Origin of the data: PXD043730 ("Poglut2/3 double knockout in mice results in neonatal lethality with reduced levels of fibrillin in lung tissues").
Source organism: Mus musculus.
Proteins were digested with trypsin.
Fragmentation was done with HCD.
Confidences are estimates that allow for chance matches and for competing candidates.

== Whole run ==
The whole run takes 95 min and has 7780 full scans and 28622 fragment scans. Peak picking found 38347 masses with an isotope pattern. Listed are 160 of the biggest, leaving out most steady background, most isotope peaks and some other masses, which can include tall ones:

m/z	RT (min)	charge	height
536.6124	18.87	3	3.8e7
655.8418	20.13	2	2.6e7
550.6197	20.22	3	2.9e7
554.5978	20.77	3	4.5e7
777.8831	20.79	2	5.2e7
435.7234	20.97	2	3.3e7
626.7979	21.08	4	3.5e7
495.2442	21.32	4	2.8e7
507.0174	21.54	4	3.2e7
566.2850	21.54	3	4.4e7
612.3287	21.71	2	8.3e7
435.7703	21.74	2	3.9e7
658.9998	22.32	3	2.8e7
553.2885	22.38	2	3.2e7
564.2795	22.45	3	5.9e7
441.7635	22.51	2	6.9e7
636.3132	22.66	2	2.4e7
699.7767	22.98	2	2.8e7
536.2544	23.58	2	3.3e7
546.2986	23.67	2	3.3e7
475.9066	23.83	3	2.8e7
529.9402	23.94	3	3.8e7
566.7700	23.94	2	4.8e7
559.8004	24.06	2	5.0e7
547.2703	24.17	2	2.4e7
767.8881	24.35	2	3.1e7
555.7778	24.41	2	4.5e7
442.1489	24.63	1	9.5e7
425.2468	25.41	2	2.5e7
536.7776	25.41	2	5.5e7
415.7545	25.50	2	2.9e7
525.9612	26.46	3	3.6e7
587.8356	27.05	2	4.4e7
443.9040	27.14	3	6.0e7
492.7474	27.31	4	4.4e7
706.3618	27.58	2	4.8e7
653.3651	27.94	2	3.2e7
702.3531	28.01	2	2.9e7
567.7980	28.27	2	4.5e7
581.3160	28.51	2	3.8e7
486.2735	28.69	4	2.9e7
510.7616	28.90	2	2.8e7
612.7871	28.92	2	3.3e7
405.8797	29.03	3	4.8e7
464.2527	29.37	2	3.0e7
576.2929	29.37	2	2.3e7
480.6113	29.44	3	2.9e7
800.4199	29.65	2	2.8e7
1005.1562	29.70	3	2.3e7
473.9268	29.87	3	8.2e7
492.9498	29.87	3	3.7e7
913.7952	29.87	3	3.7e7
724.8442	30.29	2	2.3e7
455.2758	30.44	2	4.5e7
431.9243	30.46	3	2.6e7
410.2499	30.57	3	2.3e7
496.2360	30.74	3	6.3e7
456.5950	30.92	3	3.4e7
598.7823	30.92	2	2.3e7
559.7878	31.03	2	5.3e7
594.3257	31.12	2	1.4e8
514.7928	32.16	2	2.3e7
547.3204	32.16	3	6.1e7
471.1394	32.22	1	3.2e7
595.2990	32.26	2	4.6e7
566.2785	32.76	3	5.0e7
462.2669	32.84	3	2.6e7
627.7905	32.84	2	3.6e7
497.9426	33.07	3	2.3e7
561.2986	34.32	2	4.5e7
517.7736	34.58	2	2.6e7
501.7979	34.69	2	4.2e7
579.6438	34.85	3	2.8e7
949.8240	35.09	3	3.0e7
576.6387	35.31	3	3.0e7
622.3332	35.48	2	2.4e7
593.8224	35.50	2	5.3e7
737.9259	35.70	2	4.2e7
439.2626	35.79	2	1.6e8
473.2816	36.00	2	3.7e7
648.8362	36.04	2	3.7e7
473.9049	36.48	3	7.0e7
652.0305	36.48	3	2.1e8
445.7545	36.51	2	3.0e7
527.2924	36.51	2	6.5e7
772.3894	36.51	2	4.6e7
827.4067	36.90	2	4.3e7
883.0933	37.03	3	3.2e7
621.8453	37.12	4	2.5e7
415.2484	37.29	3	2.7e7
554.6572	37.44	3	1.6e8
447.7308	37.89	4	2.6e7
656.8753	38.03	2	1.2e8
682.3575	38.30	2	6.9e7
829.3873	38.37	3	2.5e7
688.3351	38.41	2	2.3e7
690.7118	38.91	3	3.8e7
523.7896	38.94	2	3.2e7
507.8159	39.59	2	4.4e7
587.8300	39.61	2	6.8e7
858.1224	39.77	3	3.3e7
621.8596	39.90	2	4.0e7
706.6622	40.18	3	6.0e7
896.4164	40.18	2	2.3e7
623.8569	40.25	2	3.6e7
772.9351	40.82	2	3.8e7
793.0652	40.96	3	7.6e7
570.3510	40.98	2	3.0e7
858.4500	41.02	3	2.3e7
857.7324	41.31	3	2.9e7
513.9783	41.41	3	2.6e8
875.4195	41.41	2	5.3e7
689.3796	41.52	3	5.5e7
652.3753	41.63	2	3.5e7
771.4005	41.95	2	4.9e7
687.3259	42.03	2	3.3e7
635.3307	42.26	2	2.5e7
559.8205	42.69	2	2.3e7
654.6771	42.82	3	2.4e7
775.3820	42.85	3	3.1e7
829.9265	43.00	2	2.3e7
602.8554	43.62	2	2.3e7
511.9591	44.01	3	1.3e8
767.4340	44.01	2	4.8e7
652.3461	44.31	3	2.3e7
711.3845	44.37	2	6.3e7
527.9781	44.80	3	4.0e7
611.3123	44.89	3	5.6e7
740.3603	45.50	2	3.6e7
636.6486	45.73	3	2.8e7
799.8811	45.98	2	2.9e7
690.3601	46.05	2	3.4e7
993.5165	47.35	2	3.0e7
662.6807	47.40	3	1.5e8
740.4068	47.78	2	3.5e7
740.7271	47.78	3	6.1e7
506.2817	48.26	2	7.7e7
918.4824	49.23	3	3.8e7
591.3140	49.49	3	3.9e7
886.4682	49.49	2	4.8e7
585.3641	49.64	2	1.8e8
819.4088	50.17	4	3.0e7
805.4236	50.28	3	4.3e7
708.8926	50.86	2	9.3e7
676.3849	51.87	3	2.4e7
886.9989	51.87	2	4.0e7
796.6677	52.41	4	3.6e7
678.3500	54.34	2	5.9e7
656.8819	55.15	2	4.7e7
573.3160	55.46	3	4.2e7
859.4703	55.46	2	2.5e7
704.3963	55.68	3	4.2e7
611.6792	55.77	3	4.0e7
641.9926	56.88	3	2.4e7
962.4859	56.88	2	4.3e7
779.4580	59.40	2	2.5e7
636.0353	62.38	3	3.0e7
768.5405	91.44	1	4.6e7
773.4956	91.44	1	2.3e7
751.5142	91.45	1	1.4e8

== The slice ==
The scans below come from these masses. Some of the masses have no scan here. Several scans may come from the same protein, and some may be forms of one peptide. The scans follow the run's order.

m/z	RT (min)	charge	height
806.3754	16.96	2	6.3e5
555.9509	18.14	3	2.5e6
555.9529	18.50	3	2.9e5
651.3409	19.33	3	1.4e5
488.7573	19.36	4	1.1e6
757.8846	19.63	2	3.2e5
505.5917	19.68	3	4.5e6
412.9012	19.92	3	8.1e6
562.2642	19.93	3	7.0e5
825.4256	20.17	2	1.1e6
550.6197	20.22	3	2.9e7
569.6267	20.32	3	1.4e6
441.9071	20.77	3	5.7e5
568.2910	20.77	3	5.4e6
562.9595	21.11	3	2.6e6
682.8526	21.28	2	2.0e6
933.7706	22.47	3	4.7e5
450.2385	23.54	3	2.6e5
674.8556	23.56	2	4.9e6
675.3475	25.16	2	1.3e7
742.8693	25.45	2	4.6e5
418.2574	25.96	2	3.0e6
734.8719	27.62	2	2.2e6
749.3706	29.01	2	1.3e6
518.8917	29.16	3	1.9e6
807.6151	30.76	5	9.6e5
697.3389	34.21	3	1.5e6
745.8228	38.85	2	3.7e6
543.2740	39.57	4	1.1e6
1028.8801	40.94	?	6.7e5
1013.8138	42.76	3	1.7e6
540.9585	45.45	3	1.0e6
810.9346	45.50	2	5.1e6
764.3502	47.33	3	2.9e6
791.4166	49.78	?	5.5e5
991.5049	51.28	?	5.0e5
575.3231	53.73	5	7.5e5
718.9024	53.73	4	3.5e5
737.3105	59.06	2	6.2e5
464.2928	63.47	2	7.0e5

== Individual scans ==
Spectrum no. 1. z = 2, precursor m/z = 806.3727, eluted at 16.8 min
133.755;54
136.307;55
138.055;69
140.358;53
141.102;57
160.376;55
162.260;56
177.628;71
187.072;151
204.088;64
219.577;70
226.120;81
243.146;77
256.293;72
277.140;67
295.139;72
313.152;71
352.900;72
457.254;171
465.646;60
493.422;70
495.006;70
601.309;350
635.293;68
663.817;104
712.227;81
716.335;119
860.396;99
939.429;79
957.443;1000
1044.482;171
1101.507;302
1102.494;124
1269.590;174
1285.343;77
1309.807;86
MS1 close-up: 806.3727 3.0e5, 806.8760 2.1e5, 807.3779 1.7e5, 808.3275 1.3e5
Peak labels: {"y4+": 457.25, "y6+": 601.31, "y7+": 716.34, "y9+": 860.40, "y10+": 957.44, "y11+": 1044.48, "y12+": 1101.51, "y14+": 1269.59, "y14++": 635.29, "y15++": 663.82, "b2+": 187.07, "y10-H2O+": 939.43, "int(GPA)": 226.12, "int(PAGS)": 313.15}
Call: GEVGPAGSPGSN(deam)GSPGQR
Conf.: 99%

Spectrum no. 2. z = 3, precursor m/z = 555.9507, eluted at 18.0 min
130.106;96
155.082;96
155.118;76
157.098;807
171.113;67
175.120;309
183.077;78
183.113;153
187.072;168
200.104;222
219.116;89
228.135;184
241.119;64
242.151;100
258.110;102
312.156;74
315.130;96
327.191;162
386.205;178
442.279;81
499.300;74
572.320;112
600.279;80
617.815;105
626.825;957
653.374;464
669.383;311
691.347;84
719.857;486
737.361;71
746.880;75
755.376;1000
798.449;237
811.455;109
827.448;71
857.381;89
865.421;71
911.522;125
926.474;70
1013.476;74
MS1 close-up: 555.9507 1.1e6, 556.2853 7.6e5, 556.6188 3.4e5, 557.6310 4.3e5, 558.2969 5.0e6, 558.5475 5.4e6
Peak labels: {"y1+": 175.12, "y4+": 442.28, "y5+": 499.30, "y7+": 653.37, "y7++": 327.19, "y10+": 926.47, "y13++": 626.83, "y14++": 691.35, "y15++": 719.86, "y16++": 755.38, "b2+": 157.10, "b3+": 228.14, "b11+": 1013.48, "y13-H2O++": 617.82, "b17-H2O++": 737.36, "int(PG)": 155.08, "int(VA)": 171.11, "int(GE)": 187.07, "int(AGE)": 258.11, "int(P(ox)GRDGT)": 600.28}
Call: GVAGEP(ox)GRDGTPGGPGIR
Conf.: 70%

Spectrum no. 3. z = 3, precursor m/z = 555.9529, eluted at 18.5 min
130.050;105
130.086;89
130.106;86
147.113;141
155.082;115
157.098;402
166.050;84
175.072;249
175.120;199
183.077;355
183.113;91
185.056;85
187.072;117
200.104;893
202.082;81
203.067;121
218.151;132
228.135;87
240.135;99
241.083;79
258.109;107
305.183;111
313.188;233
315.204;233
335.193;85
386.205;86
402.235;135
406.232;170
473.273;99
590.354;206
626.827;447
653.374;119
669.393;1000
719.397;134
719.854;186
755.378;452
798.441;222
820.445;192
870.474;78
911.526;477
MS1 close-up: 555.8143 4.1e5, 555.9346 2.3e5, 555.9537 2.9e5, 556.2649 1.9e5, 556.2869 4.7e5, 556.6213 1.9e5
Peak labels: {"y1+": 175.12, "y7+": 653.37, "y9++": 406.23, "y13++": 626.83, "y15++": 719.85, "y16++": 755.38, "b2+": 157.10, "b3+": 228.14, "int(AGE)": 258.11}
Call: GVAGEP(ox)GRDGTPGGPGIR
Conf.: 30%

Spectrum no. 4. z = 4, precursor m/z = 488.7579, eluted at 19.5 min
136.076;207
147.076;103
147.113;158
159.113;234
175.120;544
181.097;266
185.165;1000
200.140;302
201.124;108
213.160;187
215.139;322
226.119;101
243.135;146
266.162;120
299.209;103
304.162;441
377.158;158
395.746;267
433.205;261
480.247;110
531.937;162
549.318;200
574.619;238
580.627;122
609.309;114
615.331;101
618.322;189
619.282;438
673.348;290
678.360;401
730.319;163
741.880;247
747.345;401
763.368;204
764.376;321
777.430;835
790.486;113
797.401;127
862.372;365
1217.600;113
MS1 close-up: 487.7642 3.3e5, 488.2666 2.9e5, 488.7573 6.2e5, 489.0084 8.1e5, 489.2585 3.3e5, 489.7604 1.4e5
Peak labels: {"y1+": 175.12, "y2+": 304.16, "y3+": 433.21, "y4+": 619.28, "y5+": 747.35, "y6+": 862.37, "y9+": 1217.60, "y9++": 609.31, "y10++": 673.35, "y11++": 741.88, "y13+++": 580.63, "y14+++": 618.32, "b2+": 213.16, "y5-NH3+": 730.32, "y12-NH3++": 797.40, "a2+": 185.17, "int(LE-CO)": 215.14, "int(LE)": 243.14, "int(HK)": 266.16}
Call: VLEQHKLNKDQWEER
Conf.: 99%

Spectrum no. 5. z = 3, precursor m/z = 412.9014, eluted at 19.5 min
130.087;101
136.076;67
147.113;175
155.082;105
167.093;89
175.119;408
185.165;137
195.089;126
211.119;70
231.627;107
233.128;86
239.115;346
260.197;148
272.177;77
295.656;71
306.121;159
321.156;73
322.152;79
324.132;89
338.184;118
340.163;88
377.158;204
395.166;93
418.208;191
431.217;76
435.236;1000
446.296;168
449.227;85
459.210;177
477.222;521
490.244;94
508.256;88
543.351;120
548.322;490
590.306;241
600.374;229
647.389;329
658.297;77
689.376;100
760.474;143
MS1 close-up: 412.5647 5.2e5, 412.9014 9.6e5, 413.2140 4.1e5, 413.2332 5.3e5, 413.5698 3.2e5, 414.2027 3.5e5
Peak labels: {"y1+": 175.12, "y2+": 338.18, "y3+": 435.24, "y4+": 548.32, "y5+": 647.39, "y6+": 760.47, "b2+": 239.12, "b3+": 340.16, "b4+": 477.22, "b5+": 590.31, "b5++": 295.66, "b6+": 689.38, "y2-NH3+": 321.16, "y3-NH3+": 418.21, "b3-H2O+": 322.15, "b4-H2O+": 459.21, "a2+": 211.12, "a4+": 449.23, "immonium Y": 136.08}
Call: THTHIVIPYR
Conf.: 99%

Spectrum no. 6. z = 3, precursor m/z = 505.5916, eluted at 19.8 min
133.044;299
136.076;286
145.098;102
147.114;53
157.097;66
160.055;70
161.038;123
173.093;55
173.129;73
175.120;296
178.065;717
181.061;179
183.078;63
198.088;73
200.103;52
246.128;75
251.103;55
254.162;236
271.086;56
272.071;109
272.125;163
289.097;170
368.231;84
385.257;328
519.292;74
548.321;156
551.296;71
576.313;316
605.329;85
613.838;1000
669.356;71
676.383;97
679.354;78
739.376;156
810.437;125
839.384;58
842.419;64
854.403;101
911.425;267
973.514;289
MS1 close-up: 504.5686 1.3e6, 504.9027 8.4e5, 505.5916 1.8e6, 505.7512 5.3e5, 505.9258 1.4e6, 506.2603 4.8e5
Peak labels: {"y1+": 175.12, "y3+": 385.26, "y4+": 548.32, "y5+": 676.38, "y8+": 973.51, "y10++": 613.84, "b2+": 289.10, "b7+": 839.38, "y3-NH3+": 368.23, "y10-NH3++": 605.33, "y11-NH3++": 669.36, "b2-H2O+": 271.09, "b2-NH3+": 272.07, "a1+": 133.04, "int(PR)": 254.16, "int(PRPAE)": 551.30, "int(PRPAEQ)": 679.35, "immonium Y": 136.08}
Call: C(cam)QPRPAEQYPLR
Conf.: 99%
Probable second peptide in the scan: VGDYGSLSGR (2+), giving b2+ 157.10, b3+ 272.13, y5+ 519.29, y6+ 576.31, y7+ 739.38, y8+ 854.40, y9+ 911.43

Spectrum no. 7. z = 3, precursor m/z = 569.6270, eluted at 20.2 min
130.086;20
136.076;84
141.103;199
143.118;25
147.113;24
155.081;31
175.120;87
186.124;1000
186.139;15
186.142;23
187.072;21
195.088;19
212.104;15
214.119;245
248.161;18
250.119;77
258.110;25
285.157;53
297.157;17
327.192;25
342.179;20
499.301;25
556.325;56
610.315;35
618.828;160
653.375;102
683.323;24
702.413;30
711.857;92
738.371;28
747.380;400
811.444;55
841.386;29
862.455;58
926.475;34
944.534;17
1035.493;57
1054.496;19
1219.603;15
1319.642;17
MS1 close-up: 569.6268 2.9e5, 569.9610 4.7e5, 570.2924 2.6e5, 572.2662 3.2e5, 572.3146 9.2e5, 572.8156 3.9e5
Peak labels: {"y1+": 175.12, "y5+": 499.30, "y6+": 556.33, "y7+": 653.38, "y7++": 327.19, "y9+": 811.44, "y10+": 926.48, "y13++": 618.83, "y15++": 711.86, "y16++": 747.38, "b2+": 214.12, "b3+": 285.16, "b4+": 342.18, "b11+": 1054.50, "y13-NH3++": 610.32, "y16-H2O++": 738.37, "a2+": 186.12, "int(PG)": 155.08, "int(GE)": 187.07, "int(PGG)": 212.10, "int(AGE)": 258.11}
Call: (cam)-GVAGEPGRDGTPGGPGIR
Conf.: 70%

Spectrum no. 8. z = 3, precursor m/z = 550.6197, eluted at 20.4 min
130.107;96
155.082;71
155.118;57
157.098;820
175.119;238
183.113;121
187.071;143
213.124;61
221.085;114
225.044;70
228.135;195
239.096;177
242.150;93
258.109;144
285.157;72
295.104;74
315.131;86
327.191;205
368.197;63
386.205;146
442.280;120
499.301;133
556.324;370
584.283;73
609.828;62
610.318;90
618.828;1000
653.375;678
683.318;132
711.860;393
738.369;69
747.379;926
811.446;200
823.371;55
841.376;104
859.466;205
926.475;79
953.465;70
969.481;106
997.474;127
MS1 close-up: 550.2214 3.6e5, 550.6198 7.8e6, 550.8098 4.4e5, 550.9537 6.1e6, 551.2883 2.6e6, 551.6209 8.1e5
Peak labels: {"y1+": 175.12, "y4+": 442.28, "y5+": 499.30, "y6+": 556.32, "y7+": 653.38, "y7++": 327.19, "y9+": 811.45, "y10+": 926.48, "y13++": 618.83, "y15++": 711.86, "y16++": 747.38, "b2+": 157.10, "b3+": 228.14, "b4+": 285.16, "b11+": 997.47, "b17++": 738.37, "y13-H2O++": 609.83, "y13-NH3++": 610.32, "a11+": 969.48, "int(PG)": 155.08, "int(GE)": 187.07, "int(AGE)": 258.11, "int(PGRDGT)": 584.28}
Call: GVAGEPGRDGTPGGPGIR
Conf.: 99%

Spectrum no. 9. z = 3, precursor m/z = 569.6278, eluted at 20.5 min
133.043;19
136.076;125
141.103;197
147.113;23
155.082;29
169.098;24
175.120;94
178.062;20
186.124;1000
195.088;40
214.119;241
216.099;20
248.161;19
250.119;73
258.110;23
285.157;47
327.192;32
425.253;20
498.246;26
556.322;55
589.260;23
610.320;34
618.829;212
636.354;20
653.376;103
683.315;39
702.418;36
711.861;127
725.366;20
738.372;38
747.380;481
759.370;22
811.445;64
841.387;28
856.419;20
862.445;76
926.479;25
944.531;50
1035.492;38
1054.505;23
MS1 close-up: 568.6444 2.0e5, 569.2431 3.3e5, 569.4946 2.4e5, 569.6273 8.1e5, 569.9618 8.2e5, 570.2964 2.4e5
Peak labels: {"y1+": 175.12, "y6+": 556.32, "y7+": 653.38, "y7++": 327.19, "y9+": 811.45, "y10+": 926.48, "y13++": 618.83, "y15++": 711.86, "y16++": 747.38, "b2+": 214.12, "b3+": 285.16, "b11+": 1054.51, "y4-NH3+": 425.25, "y7-NH3+": 636.35, "y13-NH3++": 610.32, "y16-H2O++": 738.37, "a2+": 186.12, "int(PG)": 155.08, "int(AGE)": 258.11}
Call: (cam)-GVAGEPGRDGTPGGPGIR
Conf.: 35%

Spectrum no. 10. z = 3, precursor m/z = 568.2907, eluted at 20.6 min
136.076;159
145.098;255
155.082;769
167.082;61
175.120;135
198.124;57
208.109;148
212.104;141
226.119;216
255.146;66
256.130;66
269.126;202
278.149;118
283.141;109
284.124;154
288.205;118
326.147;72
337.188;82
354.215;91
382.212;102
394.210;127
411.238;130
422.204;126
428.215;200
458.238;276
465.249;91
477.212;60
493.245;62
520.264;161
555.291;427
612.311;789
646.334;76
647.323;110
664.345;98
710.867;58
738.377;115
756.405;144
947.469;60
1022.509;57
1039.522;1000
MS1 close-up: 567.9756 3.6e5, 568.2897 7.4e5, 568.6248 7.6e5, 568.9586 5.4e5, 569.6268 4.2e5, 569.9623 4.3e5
Peak labels: -
Call: none found

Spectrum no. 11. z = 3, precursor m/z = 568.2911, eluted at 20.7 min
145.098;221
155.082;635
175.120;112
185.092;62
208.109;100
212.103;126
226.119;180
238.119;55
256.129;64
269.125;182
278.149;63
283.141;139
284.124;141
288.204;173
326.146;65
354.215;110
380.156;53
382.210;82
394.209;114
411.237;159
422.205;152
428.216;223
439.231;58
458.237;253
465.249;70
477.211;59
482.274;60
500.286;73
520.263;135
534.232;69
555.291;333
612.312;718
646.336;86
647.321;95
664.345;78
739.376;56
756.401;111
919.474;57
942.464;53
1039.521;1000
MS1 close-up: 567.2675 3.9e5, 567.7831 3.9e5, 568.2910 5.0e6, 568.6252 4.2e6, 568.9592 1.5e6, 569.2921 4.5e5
Peak labels: -
Call: unknown

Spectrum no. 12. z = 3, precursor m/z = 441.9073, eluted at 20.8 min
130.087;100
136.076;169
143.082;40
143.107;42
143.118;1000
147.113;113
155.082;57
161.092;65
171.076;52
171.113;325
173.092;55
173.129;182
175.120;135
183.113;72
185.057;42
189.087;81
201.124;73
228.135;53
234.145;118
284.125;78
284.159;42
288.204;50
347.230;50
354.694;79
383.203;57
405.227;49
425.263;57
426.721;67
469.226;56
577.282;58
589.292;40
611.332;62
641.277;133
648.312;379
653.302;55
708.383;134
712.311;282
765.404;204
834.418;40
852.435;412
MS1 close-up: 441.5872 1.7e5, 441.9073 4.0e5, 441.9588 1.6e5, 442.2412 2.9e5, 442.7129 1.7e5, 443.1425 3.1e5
Peak labels: {"y1+": 175.12, "y2+": 288.20, "y3+": 425.26, "y5+": 611.33, "y6+": 708.38, "y6++": 354.69, "y7+": 765.40, "y7++": 383.20, "y8+": 852.44, "y8++": 426.72, "b2+": 171.11, "y8-H2O+": 834.42, "a2+": 143.12, "int(GP)": 155.08, "int(TS-CO)": 161.09, "int(TS-H2O)": 171.08, "int(VT-CO)": 173.13, "int(VT-H2O)": 183.11, "int(TS)": 189.09, "int(VT)": 201.12, "int(PGE)": 284.13}
Call: AVTSISGPGEHLR
Conf.: 99%

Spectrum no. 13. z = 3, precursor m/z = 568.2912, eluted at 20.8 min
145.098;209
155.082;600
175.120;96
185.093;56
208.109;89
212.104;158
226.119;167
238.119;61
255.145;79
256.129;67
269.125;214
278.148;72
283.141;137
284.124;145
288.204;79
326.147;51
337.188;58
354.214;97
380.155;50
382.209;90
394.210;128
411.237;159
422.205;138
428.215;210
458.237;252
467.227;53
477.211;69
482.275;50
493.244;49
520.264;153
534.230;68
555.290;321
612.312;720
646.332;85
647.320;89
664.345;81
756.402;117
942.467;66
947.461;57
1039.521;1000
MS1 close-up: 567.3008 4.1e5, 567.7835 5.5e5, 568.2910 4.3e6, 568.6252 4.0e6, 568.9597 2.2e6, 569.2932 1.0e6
Peak labels: -
Call: unassigned

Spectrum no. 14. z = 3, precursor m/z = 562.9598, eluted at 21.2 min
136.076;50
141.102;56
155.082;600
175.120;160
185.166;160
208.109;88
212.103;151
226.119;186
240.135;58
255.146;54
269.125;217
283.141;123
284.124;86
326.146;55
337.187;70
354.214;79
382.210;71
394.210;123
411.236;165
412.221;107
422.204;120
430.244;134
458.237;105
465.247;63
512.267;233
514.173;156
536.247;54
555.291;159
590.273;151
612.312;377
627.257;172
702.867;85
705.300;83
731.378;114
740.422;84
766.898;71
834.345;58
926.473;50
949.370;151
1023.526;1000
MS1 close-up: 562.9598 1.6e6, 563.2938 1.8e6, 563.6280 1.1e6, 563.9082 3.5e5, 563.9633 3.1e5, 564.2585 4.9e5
Peak labels: {"y1+": 175.12, "y4+": 458.24, "y5+": 555.29, "y6+": 612.31, "y9+": 926.47, "y10+": 1023.53, "y10++": 512.27, "y14++": 702.87, "y15++": 731.38, "y16++": 766.90, "b2+": 155.08, "b3+": 226.12, "b4+": 283.14, "b3-H2O+": 208.11, "a4+": 255.15, "int(PN)": 212.10, "int(GPN)": 269.13, "int(PGE)": 284.12, "int(GPNG)": 326.15, "int(PNGI)": 382.21, "int(PGEK)": 412.22}
Call: GPAGPNGIPGEKGPPGER
Conf.: 99%

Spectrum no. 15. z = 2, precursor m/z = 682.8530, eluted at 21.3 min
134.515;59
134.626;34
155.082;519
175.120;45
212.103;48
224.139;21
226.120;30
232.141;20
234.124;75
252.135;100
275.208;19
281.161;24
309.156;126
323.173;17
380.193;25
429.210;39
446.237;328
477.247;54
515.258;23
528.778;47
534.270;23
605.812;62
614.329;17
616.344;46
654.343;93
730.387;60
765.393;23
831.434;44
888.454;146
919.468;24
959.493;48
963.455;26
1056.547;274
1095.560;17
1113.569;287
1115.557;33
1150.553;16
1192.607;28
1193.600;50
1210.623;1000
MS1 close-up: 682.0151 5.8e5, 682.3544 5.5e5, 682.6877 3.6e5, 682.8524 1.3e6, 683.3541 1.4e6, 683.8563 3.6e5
Peak labels: {"y1+": 175.12, "y4+": 446.24, "y6+": 616.34, "y7+": 730.39, "y8+": 831.43, "y9+": 888.45, "y10+": 959.49, "y11+": 1056.55, "y11++": 528.78, "y12+": 1113.57, "y13+": 1210.62, "y13++": 605.81, "y14++": 654.34, "b2+": 155.08, "b3+": 252.14, "b4+": 309.16, "b6+": 477.25, "b7+": 534.27, "b11+": 919.47, "y4-NH3+": 429.21, "y12-H2O+": 1095.56, "y13-H2O+": 1192.61, "y13-NH3+": 1193.60, "b3-H2O+": 234.12, "a3+": 224.14, "a4+": 281.16, "int(GPA)": 226.12, "int(PGPA)": 323.17, "int(PGPAG)": 380.19}
Call: GPPGPAGTNGIP(ox)GTR
Conf.: 70%

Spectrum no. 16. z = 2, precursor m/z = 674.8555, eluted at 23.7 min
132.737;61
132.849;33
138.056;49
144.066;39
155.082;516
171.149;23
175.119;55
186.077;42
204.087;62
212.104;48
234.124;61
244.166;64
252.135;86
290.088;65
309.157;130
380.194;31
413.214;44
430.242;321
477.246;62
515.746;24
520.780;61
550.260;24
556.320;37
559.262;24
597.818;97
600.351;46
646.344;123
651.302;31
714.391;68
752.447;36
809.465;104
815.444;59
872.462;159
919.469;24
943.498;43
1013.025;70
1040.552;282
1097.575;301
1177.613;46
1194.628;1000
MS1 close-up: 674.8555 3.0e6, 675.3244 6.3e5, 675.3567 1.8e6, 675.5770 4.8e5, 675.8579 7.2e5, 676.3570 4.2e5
Peak labels: {"y1+": 175.12, "y4+": 430.24, "y6+": 600.35, "y7+": 714.39, "y8+": 815.44, "y9+": 872.46, "y10+": 943.50, "y11+": 1040.55, "y11++": 520.78, "y12+": 1097.58, "y13+": 1194.63, "y13++": 597.82, "y14++": 646.34, "b2+": 155.08, "b3+": 252.14, "b4+": 309.16, "b6+": 477.25, "b11+": 919.47, "y4-NH3+": 413.21, "b3-H2O+": 234.12, "int(PGPAG)": 380.19}
Call: GPPGPAGTNGIPGTR
Conf.: 99%

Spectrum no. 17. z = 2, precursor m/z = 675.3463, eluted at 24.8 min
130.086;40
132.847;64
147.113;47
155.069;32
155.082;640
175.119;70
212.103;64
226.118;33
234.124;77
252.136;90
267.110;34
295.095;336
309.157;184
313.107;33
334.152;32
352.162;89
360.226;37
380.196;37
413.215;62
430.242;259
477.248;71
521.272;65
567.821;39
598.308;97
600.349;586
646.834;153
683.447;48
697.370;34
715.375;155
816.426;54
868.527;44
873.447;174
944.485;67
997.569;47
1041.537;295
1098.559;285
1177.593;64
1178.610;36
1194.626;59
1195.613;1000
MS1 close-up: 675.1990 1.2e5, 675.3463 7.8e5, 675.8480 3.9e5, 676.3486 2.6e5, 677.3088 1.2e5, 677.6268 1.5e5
Against scan 16, the neutral mass is about 0.98 Da heavier. Recurring here: that scan's b2+, b3+, b4+, b6+, y1+, y4+ and y6+. Shifted by that mass: scan 16's y7+ to 715.38, y8+ to 816.43, y9+ to 873.45, y10+ to 944.49, y11+ to 1041.54.
Peak labels: {"y1+": 175.12, "y4+": 430.24, "y6+": 600.35, "y7+": 715.38, "y8+": 816.43, "y9+": 873.45, "y10+": 944.49, "y11+": 1041.54, "y11++": 521.27, "y12+": 1098.56, "y13+": 1195.61, "y13++": 598.31, "y14++": 646.83, "b2+": 155.08, "b3+": 252.14, "b4+": 309.16, "b6+": 477.25, "y4-NH3+": 413.22, "y7-H2O+": 697.37, "y13-H2O+": 1177.59, "b3-H2O+": 234.12, "int(GPA)": 226.12, "int(PGPAG)": 380.20}
Call: GPPGPAGTN(deam)GIPGTR
Conf.: 99%

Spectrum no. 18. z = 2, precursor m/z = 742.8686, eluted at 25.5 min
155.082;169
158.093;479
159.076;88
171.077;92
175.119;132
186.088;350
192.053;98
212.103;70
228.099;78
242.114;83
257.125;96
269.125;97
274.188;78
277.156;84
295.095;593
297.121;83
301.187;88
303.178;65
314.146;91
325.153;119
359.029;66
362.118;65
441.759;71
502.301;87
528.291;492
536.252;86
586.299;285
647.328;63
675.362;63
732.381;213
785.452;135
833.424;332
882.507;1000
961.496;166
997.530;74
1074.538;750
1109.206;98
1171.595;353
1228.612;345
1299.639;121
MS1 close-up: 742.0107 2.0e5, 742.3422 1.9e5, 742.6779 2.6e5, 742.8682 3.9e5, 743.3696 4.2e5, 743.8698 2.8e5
Peak labels: {"y1+": 175.12, "y3+": 303.18, "y6+": 528.29, "y7+": 675.36, "y8+": 732.38, "y9+": 833.42, "y11+": 961.50, "y12+": 1074.54, "y13+": 1171.60, "y13++": 586.30, "y14+": 1228.61, "b3+": 257.13, "b4+": 314.15, "y1-NH3+": 158.09, "b4-NH3+": 297.12, "int(GP)": 155.08, "int(TG)": 159.08, "int(P(ox)G)": 171.08, "int(QG)": 186.09, "int(P(ox)GA)": 242.11, "int(GPP(ox)G)": 325.15}
Call: GAQGPP(ox)GATGFPGAAGR
Conf.: 90%

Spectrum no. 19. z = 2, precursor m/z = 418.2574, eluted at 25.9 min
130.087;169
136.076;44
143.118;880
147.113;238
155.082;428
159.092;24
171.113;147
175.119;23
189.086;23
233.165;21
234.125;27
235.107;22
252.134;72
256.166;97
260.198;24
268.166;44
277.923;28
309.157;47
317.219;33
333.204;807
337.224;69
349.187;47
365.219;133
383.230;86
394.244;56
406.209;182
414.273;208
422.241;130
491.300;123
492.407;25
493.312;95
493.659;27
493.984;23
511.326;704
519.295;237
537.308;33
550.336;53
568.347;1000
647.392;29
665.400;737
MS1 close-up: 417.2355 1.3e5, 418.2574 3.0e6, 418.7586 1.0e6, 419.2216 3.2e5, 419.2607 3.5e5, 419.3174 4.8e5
Peak labels: {"y1+": 147.11, "y2+": 260.20, "y3+": 317.22, "y4+": 414.27, "y5+": 511.33, "y5++": 256.17, "y6+": 568.35, "y7+": 665.40, "y7++": 333.20, "b2+": 171.11, "b3+": 268.17, "b5+": 422.24, "b6+": 519.30, "y1-NH3+": 130.09, "a2+": 143.12, "a5+": 394.24, "a6+": 491.30, "int(PG)": 155.08, "int(PGP)": 252.13, "int(GPPG)": 309.16, "int(PGPP)": 349.19, "int(LPGP)": 365.22, "int(PGPPG)": 406.21}
Call: GLPGPPGIK
Conf.: 99%

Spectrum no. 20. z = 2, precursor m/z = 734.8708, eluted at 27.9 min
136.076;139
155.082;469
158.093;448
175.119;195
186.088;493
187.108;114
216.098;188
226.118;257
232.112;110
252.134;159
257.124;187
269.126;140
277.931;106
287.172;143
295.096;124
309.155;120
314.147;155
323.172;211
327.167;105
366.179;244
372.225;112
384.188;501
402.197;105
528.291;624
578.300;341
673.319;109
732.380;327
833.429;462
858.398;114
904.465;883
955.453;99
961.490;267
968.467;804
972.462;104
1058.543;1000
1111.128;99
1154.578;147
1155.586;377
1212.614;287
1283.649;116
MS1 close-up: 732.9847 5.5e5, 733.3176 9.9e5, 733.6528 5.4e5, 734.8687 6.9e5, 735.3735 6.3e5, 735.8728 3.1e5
Against scan 18, this peptide measures about 16.00 Da lighter. The peaks in common include that scan's b3+, b4+, y1+, y6+, y8+, y9+ and y11+. Shifted by that mass, divided by the ion's charge: that scan's y12+ to 1058.54, y13+ to 1155.59, y13++ to 578.30, y14+ to 1212.61.
Peak labels: {"y1+": 175.12, "y6+": 528.29, "y8+": 732.38, "y9+": 833.43, "y10+": 904.47, "y11+": 961.49, "y12+": 1058.54, "y13+": 1155.59, "y13++": 578.30, "y14+": 1212.61, "b3+": 257.12, "b4+": 314.15, "y1-NH3+": 158.09, "int(GP)": 155.08, "int(QG)": 186.09, "int(PGA)": 226.12, "int(GPP)": 252.13, "int(GPPG)": 309.16, "int(PPGA)": 323.17, "int(PGAT)": 327.17, "int(PGATG)": 384.19}
Call: GAQGPPGATGFPGAAGR
Conf.: 98%

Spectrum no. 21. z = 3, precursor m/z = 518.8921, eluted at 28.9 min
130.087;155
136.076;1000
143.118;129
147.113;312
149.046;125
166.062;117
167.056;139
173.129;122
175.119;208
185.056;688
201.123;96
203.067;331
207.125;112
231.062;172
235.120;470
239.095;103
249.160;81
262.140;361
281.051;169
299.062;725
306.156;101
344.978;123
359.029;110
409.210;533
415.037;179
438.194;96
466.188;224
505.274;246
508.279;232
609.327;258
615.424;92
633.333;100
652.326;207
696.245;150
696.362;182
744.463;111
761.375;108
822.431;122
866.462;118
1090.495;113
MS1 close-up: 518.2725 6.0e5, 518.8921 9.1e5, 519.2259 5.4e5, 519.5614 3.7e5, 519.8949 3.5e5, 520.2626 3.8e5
Peak labels: {"y1+": 147.11, "y2+": 262.14, "y3+": 409.21, "y4+": 508.28, "y5+": 609.33, "y6+": 696.36, "y9+": 1090.50, "b2+": 231.06, "b6+": 696.25, "y1-NH3+": 130.09, "a2+": 203.07, "int(TV-CO)": 173.13, "int(TV)": 201.12, "int(PH-CO)": 207.13, "int(PH)": 235.12, "int(PHA)": 306.16, "int(PHAC(cam))": 466.19, "immonium Y": 136.08}
Call: DDPHAC(cam)YSTVFDK
Conf.: 99%

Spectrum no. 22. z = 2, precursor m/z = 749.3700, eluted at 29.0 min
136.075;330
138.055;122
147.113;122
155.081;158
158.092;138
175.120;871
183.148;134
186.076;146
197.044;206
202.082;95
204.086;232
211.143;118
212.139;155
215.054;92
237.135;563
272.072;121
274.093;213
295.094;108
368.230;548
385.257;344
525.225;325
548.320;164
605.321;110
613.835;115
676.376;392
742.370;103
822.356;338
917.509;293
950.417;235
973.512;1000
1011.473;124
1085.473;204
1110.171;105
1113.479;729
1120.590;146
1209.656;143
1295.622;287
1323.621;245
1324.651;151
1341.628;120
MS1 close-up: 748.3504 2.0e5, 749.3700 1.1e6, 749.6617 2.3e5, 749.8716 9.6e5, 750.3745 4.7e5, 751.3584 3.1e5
Compared with scan 6, the neutral mass is about 17.03 Da lighter. The peaks in common include that scan's y1+, y3+, y4+, y5+, y8+ and y10++. Moved by the same mass: that scan's b2+ to 272.07, b7+ to 822.36.
Peak labels: {"y1+": 175.12, "y3+": 385.26, "y4+": 548.32, "y5+": 676.38, "y8+": 973.51, "y10++": 613.84, "b2+": 272.07, "b4+": 525.23, "b7+": 822.36, "b8+": 950.42, "b9+": 1113.48, "b11+": 1323.62, "y1-NH3+": 158.09, "y3-NH3+": 368.23, "y10-NH3++": 605.32, "a11+": 1295.62, "int(PL-CO)": 183.15, "int(PL)": 211.14, "immonium Y": 136.08}
Call: C(cam)Q(-nh3)PRPAEQYPLR
Conf.: 75%

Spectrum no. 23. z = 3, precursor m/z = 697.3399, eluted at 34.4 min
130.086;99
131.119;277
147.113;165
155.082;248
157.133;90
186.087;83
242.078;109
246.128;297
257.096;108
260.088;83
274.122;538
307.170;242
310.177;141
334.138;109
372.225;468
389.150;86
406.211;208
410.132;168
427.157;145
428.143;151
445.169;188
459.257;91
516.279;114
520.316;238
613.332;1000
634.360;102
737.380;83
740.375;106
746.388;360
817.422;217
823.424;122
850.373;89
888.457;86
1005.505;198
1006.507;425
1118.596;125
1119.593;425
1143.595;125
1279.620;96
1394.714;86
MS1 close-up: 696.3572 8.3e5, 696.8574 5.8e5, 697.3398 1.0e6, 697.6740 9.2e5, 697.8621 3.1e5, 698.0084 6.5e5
Peak labels: {"y1+": 147.11, "y4+": 372.23, "y5+": 459.26, "y6+": 516.28, "y7+": 613.33, "y7++": 307.17, "y9+": 817.42, "y10+": 888.46, "y16+": 1394.71, "y17++": 746.39, "y19++": 823.42, "b3+": 260.09, "b5+": 445.17, "b10+": 850.37, "y1-NH3+": 130.09, "y17-H2O++": 737.38, "b3-H2O+": 242.08, "b5-H2O+": 427.16, "b5-NH3+": 428.14, "int(PG)": 155.08, "int(GQ)": 186.09, "int(PGPPG)": 406.21}
Call: GSDGQPGPPGPPGTAGFPGSPGAK
Conf.: 99%

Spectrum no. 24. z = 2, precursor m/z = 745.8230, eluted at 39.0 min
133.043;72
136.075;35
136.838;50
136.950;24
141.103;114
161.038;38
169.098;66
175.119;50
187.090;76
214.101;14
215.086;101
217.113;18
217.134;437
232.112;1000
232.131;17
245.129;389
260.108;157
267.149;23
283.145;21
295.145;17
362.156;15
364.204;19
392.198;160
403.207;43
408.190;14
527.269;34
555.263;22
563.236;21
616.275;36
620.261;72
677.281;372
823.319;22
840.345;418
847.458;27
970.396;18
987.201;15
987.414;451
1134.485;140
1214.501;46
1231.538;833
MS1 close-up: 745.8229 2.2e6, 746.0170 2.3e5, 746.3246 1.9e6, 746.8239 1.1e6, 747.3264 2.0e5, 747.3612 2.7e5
Peak labels: {"y1+": 175.12, "y4+": 403.21, "y5+": 563.24, "y6+": 620.26, "y7+": 677.28, "y8+": 840.35, "y9+": 987.41, "y10+": 1134.49, "y11+": 1231.54, "y11++": 616.28, "b2+": 260.11, "y8-NH3+": 823.32, "y9-NH3+": 970.40, "y11-NH3+": 1214.50, "a1+": 133.04, "a2+": 232.11, "int(PF-CO)": 217.13, "int(PF)": 245.13, "int(FF-CO)": 267.15, "int(FF)": 295.15, "int(PFF)": 392.20, "int(PFFY)": 555.26, "immonium Y": 136.08}
Call: C(cam)VPFFYGGC(cam)GGNR
Conf.: 99%

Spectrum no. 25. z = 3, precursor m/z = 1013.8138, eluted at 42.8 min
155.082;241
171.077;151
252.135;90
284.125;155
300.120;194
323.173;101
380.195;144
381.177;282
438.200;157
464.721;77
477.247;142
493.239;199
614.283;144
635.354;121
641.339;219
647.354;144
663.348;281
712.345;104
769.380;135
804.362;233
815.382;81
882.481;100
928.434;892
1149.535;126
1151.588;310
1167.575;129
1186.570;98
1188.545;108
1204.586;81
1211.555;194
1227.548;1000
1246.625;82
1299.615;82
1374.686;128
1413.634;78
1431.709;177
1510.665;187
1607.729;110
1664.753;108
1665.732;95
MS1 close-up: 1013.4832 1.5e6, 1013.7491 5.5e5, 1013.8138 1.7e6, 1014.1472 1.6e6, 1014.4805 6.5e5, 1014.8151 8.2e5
Peak labels: -
Call: unknown

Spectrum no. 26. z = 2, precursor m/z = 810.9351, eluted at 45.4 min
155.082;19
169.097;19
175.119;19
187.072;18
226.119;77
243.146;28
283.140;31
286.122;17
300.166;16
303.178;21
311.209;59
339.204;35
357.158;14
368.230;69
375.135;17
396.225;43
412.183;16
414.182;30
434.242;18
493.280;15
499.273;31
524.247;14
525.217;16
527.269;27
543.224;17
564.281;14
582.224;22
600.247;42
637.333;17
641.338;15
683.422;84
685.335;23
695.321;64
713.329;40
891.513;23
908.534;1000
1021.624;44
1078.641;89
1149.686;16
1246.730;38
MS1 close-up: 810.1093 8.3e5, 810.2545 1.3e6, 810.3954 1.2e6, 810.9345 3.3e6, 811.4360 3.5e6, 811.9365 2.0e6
Peak labels: {"y1+": 175.12, "y3+": 303.18, "y7+": 683.42, "y10+": 908.53, "y11+": 1021.62, "y12+": 1078.64, "y13+": 1149.69, "y14+": 1246.73, "b2+": 187.07, "b4+": 375.14, "b6+": 543.22, "b7+": 600.25, "b8+": 713.33, "y10-NH3+": 891.51, "b6-H2O+": 525.22, "b8-H2O+": 695.32, "a8+": 685.34, "int(GP)": 155.08, "int(PA)": 169.10, "int(GPA)": 226.12, "int(GPAG)": 283.14, "int(MGP)": 286.12, "int(PAGI)": 339.20, "int(MGPA)": 357.16, "int(PAGIPG)": 493.28}
Call: GEMGPAGIPGAPGLIGAR
Conf.: 99%

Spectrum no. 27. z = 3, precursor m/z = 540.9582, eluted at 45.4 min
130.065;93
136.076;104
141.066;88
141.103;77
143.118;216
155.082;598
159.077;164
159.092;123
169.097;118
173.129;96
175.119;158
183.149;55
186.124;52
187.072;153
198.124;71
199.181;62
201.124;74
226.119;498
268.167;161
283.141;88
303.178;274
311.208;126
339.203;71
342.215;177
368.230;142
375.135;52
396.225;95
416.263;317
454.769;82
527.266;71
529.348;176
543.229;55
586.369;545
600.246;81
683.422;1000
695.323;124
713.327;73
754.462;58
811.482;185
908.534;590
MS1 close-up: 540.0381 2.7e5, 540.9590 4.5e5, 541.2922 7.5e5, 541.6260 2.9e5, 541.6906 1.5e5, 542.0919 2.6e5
Same neutral mass as scan 26, at another charge and at about the same time. Shared peaks include scan 26's b4+, b6+, b7+, b8+, y1+, y3+, y7+ and y10+.
Peak labels: {"y1+": 175.12, "y3+": 303.18, "y4+": 416.26, "y5+": 529.35, "y6+": 586.37, "y7+": 683.42, "y7++": 342.22, "y8+": 754.46, "y9+": 811.48, "y10+": 908.53, "y10++": 454.77, "b2+": 187.07, "b4+": 375.14, "b6+": 543.23, "b7+": 600.25, "b8+": 713.33, "b8-H2O+": 695.32, "a2+": 159.08, "int(PA-CO)": 141.10, "int(GP)": 155.08, "int(PA)": 169.10, "int(GPA)": 226.12, "int(GIP)": 268.17, "int(GPAG)": 283.14, "int(PAGI)": 339.20}
Call: GEMGPAGIPGAPGLIGAR
Conf.: 99%

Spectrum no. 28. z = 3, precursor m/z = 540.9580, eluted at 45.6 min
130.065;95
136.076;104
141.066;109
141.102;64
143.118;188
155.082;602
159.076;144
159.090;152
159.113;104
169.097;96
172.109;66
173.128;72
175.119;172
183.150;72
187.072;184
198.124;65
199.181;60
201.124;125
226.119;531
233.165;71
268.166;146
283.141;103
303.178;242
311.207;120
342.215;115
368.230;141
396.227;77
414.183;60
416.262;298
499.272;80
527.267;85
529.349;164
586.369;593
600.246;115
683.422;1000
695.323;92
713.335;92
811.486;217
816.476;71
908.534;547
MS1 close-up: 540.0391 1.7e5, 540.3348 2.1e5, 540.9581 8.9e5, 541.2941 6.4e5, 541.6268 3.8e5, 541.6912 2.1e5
The same precursor as scan 27 and at about the same time. Recurring here: scan 27's y3+, y4+, y5+, y6+, y7+, y7++, y9+ and y10+.
Peak labels: {"y1+": 175.12, "y3+": 303.18, "y4+": 416.26, "y5+": 529.35, "y6+": 586.37, "y7+": 683.42, "y7++": 342.22, "y9+": 811.49, "y10+": 908.53, "b2+": 187.07, "b7+": 600.25, "b8+": 713.34, "b8-H2O+": 695.32, "a2+": 159.08, "int(PA-CO)": 141.10, "int(GP)": 155.08, "int(PA)": 169.10, "int(GPA)": 226.12, "int(GIP)": 268.17, "int(GPAG)": 283.14}
Call: GEMGPAGIPGAPGLIGAR
Conf.: 99%

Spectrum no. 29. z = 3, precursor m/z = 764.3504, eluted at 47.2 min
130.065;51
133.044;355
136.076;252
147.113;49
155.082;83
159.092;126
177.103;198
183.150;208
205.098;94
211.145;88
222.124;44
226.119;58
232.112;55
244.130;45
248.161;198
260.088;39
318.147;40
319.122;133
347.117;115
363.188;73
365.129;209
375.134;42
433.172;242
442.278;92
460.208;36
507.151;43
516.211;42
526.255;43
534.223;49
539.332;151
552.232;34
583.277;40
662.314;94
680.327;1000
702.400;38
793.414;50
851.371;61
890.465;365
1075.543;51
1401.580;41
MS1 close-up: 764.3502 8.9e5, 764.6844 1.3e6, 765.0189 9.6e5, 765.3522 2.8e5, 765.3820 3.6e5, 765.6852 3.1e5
Peak labels: {"y1+": 147.11, "y2+": 248.16, "y3+": 363.19, "y4+": 526.26, "y5+": 583.28, "y6+": 680.33, "y7+": 793.41, "y8+": 890.47, "y10+": 1075.54, "b2+": 205.10, "b3+": 365.13, "b11+": 1401.58, "y6-H2O+": 662.31, "b3-H2O+": 347.12, "a2+": 177.10, "int(PG)": 155.08, "int(PL-CO)": 183.15, "int(PL)": 211.15, "int(QP)": 226.12, "int(DK)": 244.13, "int(PGY)": 318.15, "int(C(cam)VD)": 375.13, "int(PGYD)": 433.17, "int(C(cam)WC(cam))": 507.15, "int(PGYDT)": 534.22, "immonium C(cam)": 133.04, "immonium Y": 136.08, "immonium W": 159.09}
Call: GFC(cam)WC(cam)VDKYGQPLPGYDTK
Conf.: 99%

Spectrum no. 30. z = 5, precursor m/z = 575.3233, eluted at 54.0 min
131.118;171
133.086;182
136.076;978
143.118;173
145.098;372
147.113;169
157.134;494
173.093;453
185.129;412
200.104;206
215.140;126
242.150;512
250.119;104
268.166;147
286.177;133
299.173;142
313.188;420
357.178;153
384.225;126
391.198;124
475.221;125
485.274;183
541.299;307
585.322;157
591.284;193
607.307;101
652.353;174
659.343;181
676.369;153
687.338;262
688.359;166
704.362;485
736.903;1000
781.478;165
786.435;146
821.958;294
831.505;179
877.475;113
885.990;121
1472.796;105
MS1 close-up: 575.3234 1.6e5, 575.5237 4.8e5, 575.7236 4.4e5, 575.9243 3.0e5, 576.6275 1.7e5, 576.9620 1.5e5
Peak labels: {"y1+": 147.11, "y5+": 652.35, "y12+": 1472.80, "y12++": 736.90, "y13++": 786.44, "y14++": 821.96, "y15++": 885.99, "b2+": 185.13, "b5+": 541.30, "b6+": 704.36, "y15-NH3++": 877.48, "b6-NH3+": 687.34, "a2+": 157.13, "a6+": 676.37, "int(TA-CO)": 145.10, "int(TA)": 173.09, "int(QA)": 200.10, "int(IT)": 215.14, "int(LQ)": 242.15, "int(AVP)": 268.17, "int(ITA)": 286.18, "int(QAV)": 299.17, "int(ALQ)": 313.19, "int(LEN)": 357.18, "int(ALQA)": 384.23, "int(NYI)": 391.20, "immonium Y": 136.08}
Call: LALENYITALQAVPPRPHHVFNMLK
Conf.: 90%

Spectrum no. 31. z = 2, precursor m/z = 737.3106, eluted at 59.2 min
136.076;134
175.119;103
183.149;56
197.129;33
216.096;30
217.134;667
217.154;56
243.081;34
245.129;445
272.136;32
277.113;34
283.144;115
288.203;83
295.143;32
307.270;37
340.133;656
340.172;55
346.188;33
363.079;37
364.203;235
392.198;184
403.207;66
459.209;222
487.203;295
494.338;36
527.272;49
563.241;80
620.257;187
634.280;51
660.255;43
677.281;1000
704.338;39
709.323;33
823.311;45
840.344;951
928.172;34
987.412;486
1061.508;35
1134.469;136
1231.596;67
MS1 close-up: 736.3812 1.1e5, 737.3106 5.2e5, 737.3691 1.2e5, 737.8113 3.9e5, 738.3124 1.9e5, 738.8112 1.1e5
Against scan 24, the neutral mass is about 17.02 Da lighter. Shared peaks include scan 24's y1+, y4+, y5+, y6+, y7+, y8+, y9+ and y10+. Shifted by that mass: that scan's b2+ to 243.08.
Peak labels: {"y1+": 175.12, "y3+": 346.19, "y4+": 403.21, "y5+": 563.24, "y6+": 620.26, "y7+": 677.28, "y8+": 840.34, "y9+": 987.41, "y10+": 1134.47, "b2+": 243.08, "b3+": 340.13, "b4+": 487.20, "b5+": 634.28, "y2-NH3+": 272.14, "y7-NH3+": 660.26, "y8-NH3+": 823.31, "a4+": 459.21, "int(VP)": 197.13, "int(PF-CO)": 217.13, "int(PF)": 245.13, "int(FF)": 295.14, "int(PFF)": 392.20, "immonium Y": 136.08}
Call: C(pyrocam)VPFFYGGC(cam)GGNR
Conf.: 75%

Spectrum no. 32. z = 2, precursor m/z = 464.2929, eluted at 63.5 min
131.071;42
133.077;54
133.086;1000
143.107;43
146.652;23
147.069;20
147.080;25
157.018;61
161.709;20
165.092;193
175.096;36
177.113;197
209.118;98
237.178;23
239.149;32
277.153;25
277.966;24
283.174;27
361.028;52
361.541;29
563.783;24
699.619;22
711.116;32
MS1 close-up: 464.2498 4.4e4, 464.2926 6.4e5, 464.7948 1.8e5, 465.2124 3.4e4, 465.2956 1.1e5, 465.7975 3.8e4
Peak labels: -
Call: none found

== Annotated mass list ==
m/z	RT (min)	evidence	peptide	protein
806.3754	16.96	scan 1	GEVGPAGSPGSN(deam)GSPGQR	Col3a1
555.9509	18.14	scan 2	GVAGEP(ox)GRDGTPGGPGIR (uncertain)	Col3a1, if the peptide is right
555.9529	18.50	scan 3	GVAGEP(ox)GRDGTPGGPGIR (only a guess)	Col3a1, if the peptide is right
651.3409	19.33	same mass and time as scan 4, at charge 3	VLEQHKLNKDQWEER	Msn
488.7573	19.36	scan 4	VLEQHKLNKDQWEER	Msn
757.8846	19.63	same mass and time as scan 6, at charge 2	C(cam)QPRPAEQYPLR	Igfbp3
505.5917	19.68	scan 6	C(cam)QPRPAEQYPLR	Igfbp3
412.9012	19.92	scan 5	THTHIVIPYR	App
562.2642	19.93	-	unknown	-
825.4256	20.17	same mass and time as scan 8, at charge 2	GVAGEPGRDGTPGGPGIR	Col3a1
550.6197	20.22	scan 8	GVAGEPGRDGTPGGPGIR	Col3a1
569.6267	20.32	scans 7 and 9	(cam)-GVAGEPGRDGTPGGPGIR (uncertain)	Col3a1, if the peptide is right
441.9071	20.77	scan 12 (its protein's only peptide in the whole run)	AVTSISGPGEHLR	Thbs3 (rests on one peptide)
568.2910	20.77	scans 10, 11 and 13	unknown	-
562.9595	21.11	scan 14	GPAGPNGIPGEKGPPGER	Col3a1
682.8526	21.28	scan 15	GPPGPAGTNGIP(ox)GTR (uncertain)	Col3a1, if the peptide is right
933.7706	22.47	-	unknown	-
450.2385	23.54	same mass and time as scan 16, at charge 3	GPPGPAGTNGIPGTR	Col3a1
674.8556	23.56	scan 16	GPPGPAGTNGIPGTR	Col3a1
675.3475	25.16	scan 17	GPPGPAGTN(deam)GIPGTR	Col3a1
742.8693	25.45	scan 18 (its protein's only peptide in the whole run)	GAQGPP(ox)GATGFPGAAGR	Col2a1 (rests on one peptide)
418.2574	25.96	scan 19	GLPGPPGIK	Col3a1
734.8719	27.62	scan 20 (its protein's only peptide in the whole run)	GAQGPPGATGFPGAAGR	Col2a1 (rests on one peptide)
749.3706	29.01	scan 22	C(cam)Q(-nh3)PRPAEQYPLR (uncertain)	Igfbp3, if the peptide is right
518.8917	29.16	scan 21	DDPHAC(cam)YSTVFDK	ALB of Bos taurus, a contaminant
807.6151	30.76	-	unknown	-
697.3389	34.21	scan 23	GSDGQPGPPGPPGTAGFPGSPGAK	Col3a1
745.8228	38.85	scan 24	C(cam)VPFFYGGC(cam)GGNR	App
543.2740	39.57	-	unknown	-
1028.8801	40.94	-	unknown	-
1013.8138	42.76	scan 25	unknown	-
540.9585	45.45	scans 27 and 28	GEMGPAGIPGAPGLIGAR	Col3a1
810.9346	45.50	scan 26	GEMGPAGIPGAPGLIGAR	Col3a1
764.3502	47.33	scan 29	GFC(cam)WC(cam)VDKYGQPLPGYDTK	Igfbp3
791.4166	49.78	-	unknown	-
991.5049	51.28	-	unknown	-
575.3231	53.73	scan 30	LALENYITALQAVPPRPHHVFNMLK	App
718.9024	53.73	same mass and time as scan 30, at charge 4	LALENYITALQAVPPRPHHVFNMLK	App
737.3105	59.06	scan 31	C(pyrocam)VPFFYGGC(cam)GGNR (uncertain)	App, if the peptide is right
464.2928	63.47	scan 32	unknown	-

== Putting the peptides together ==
- Scans 1, 8, 14, 16, 17, 19, 23, 26, 27 and 28: 7 peptides of Collagen alpha-1(III) chain (Col3a1, P08121). These scans cover residues 242-250, 326-367, 395-427, 491-508 and 518-535 of its 1464 residues. Scans 2, 3, 7, 9 and 15 may belong here too.
- Scans 5, 24 and 30: 3 peptides of Amyloid-beta precursor protein (App, P12023). These scans cover residues 107-116, 316-328 and 471-495 of its 770 residues. Scan 31 may belong here too.
- Scans 6 and 29: 2 peptides of Insulin-like growth factor-binding protein 3 (Igfbp3, P47878). These scans cover residues 96-107 and 261-279 of its 292 residues. Scan 22 may belong here too.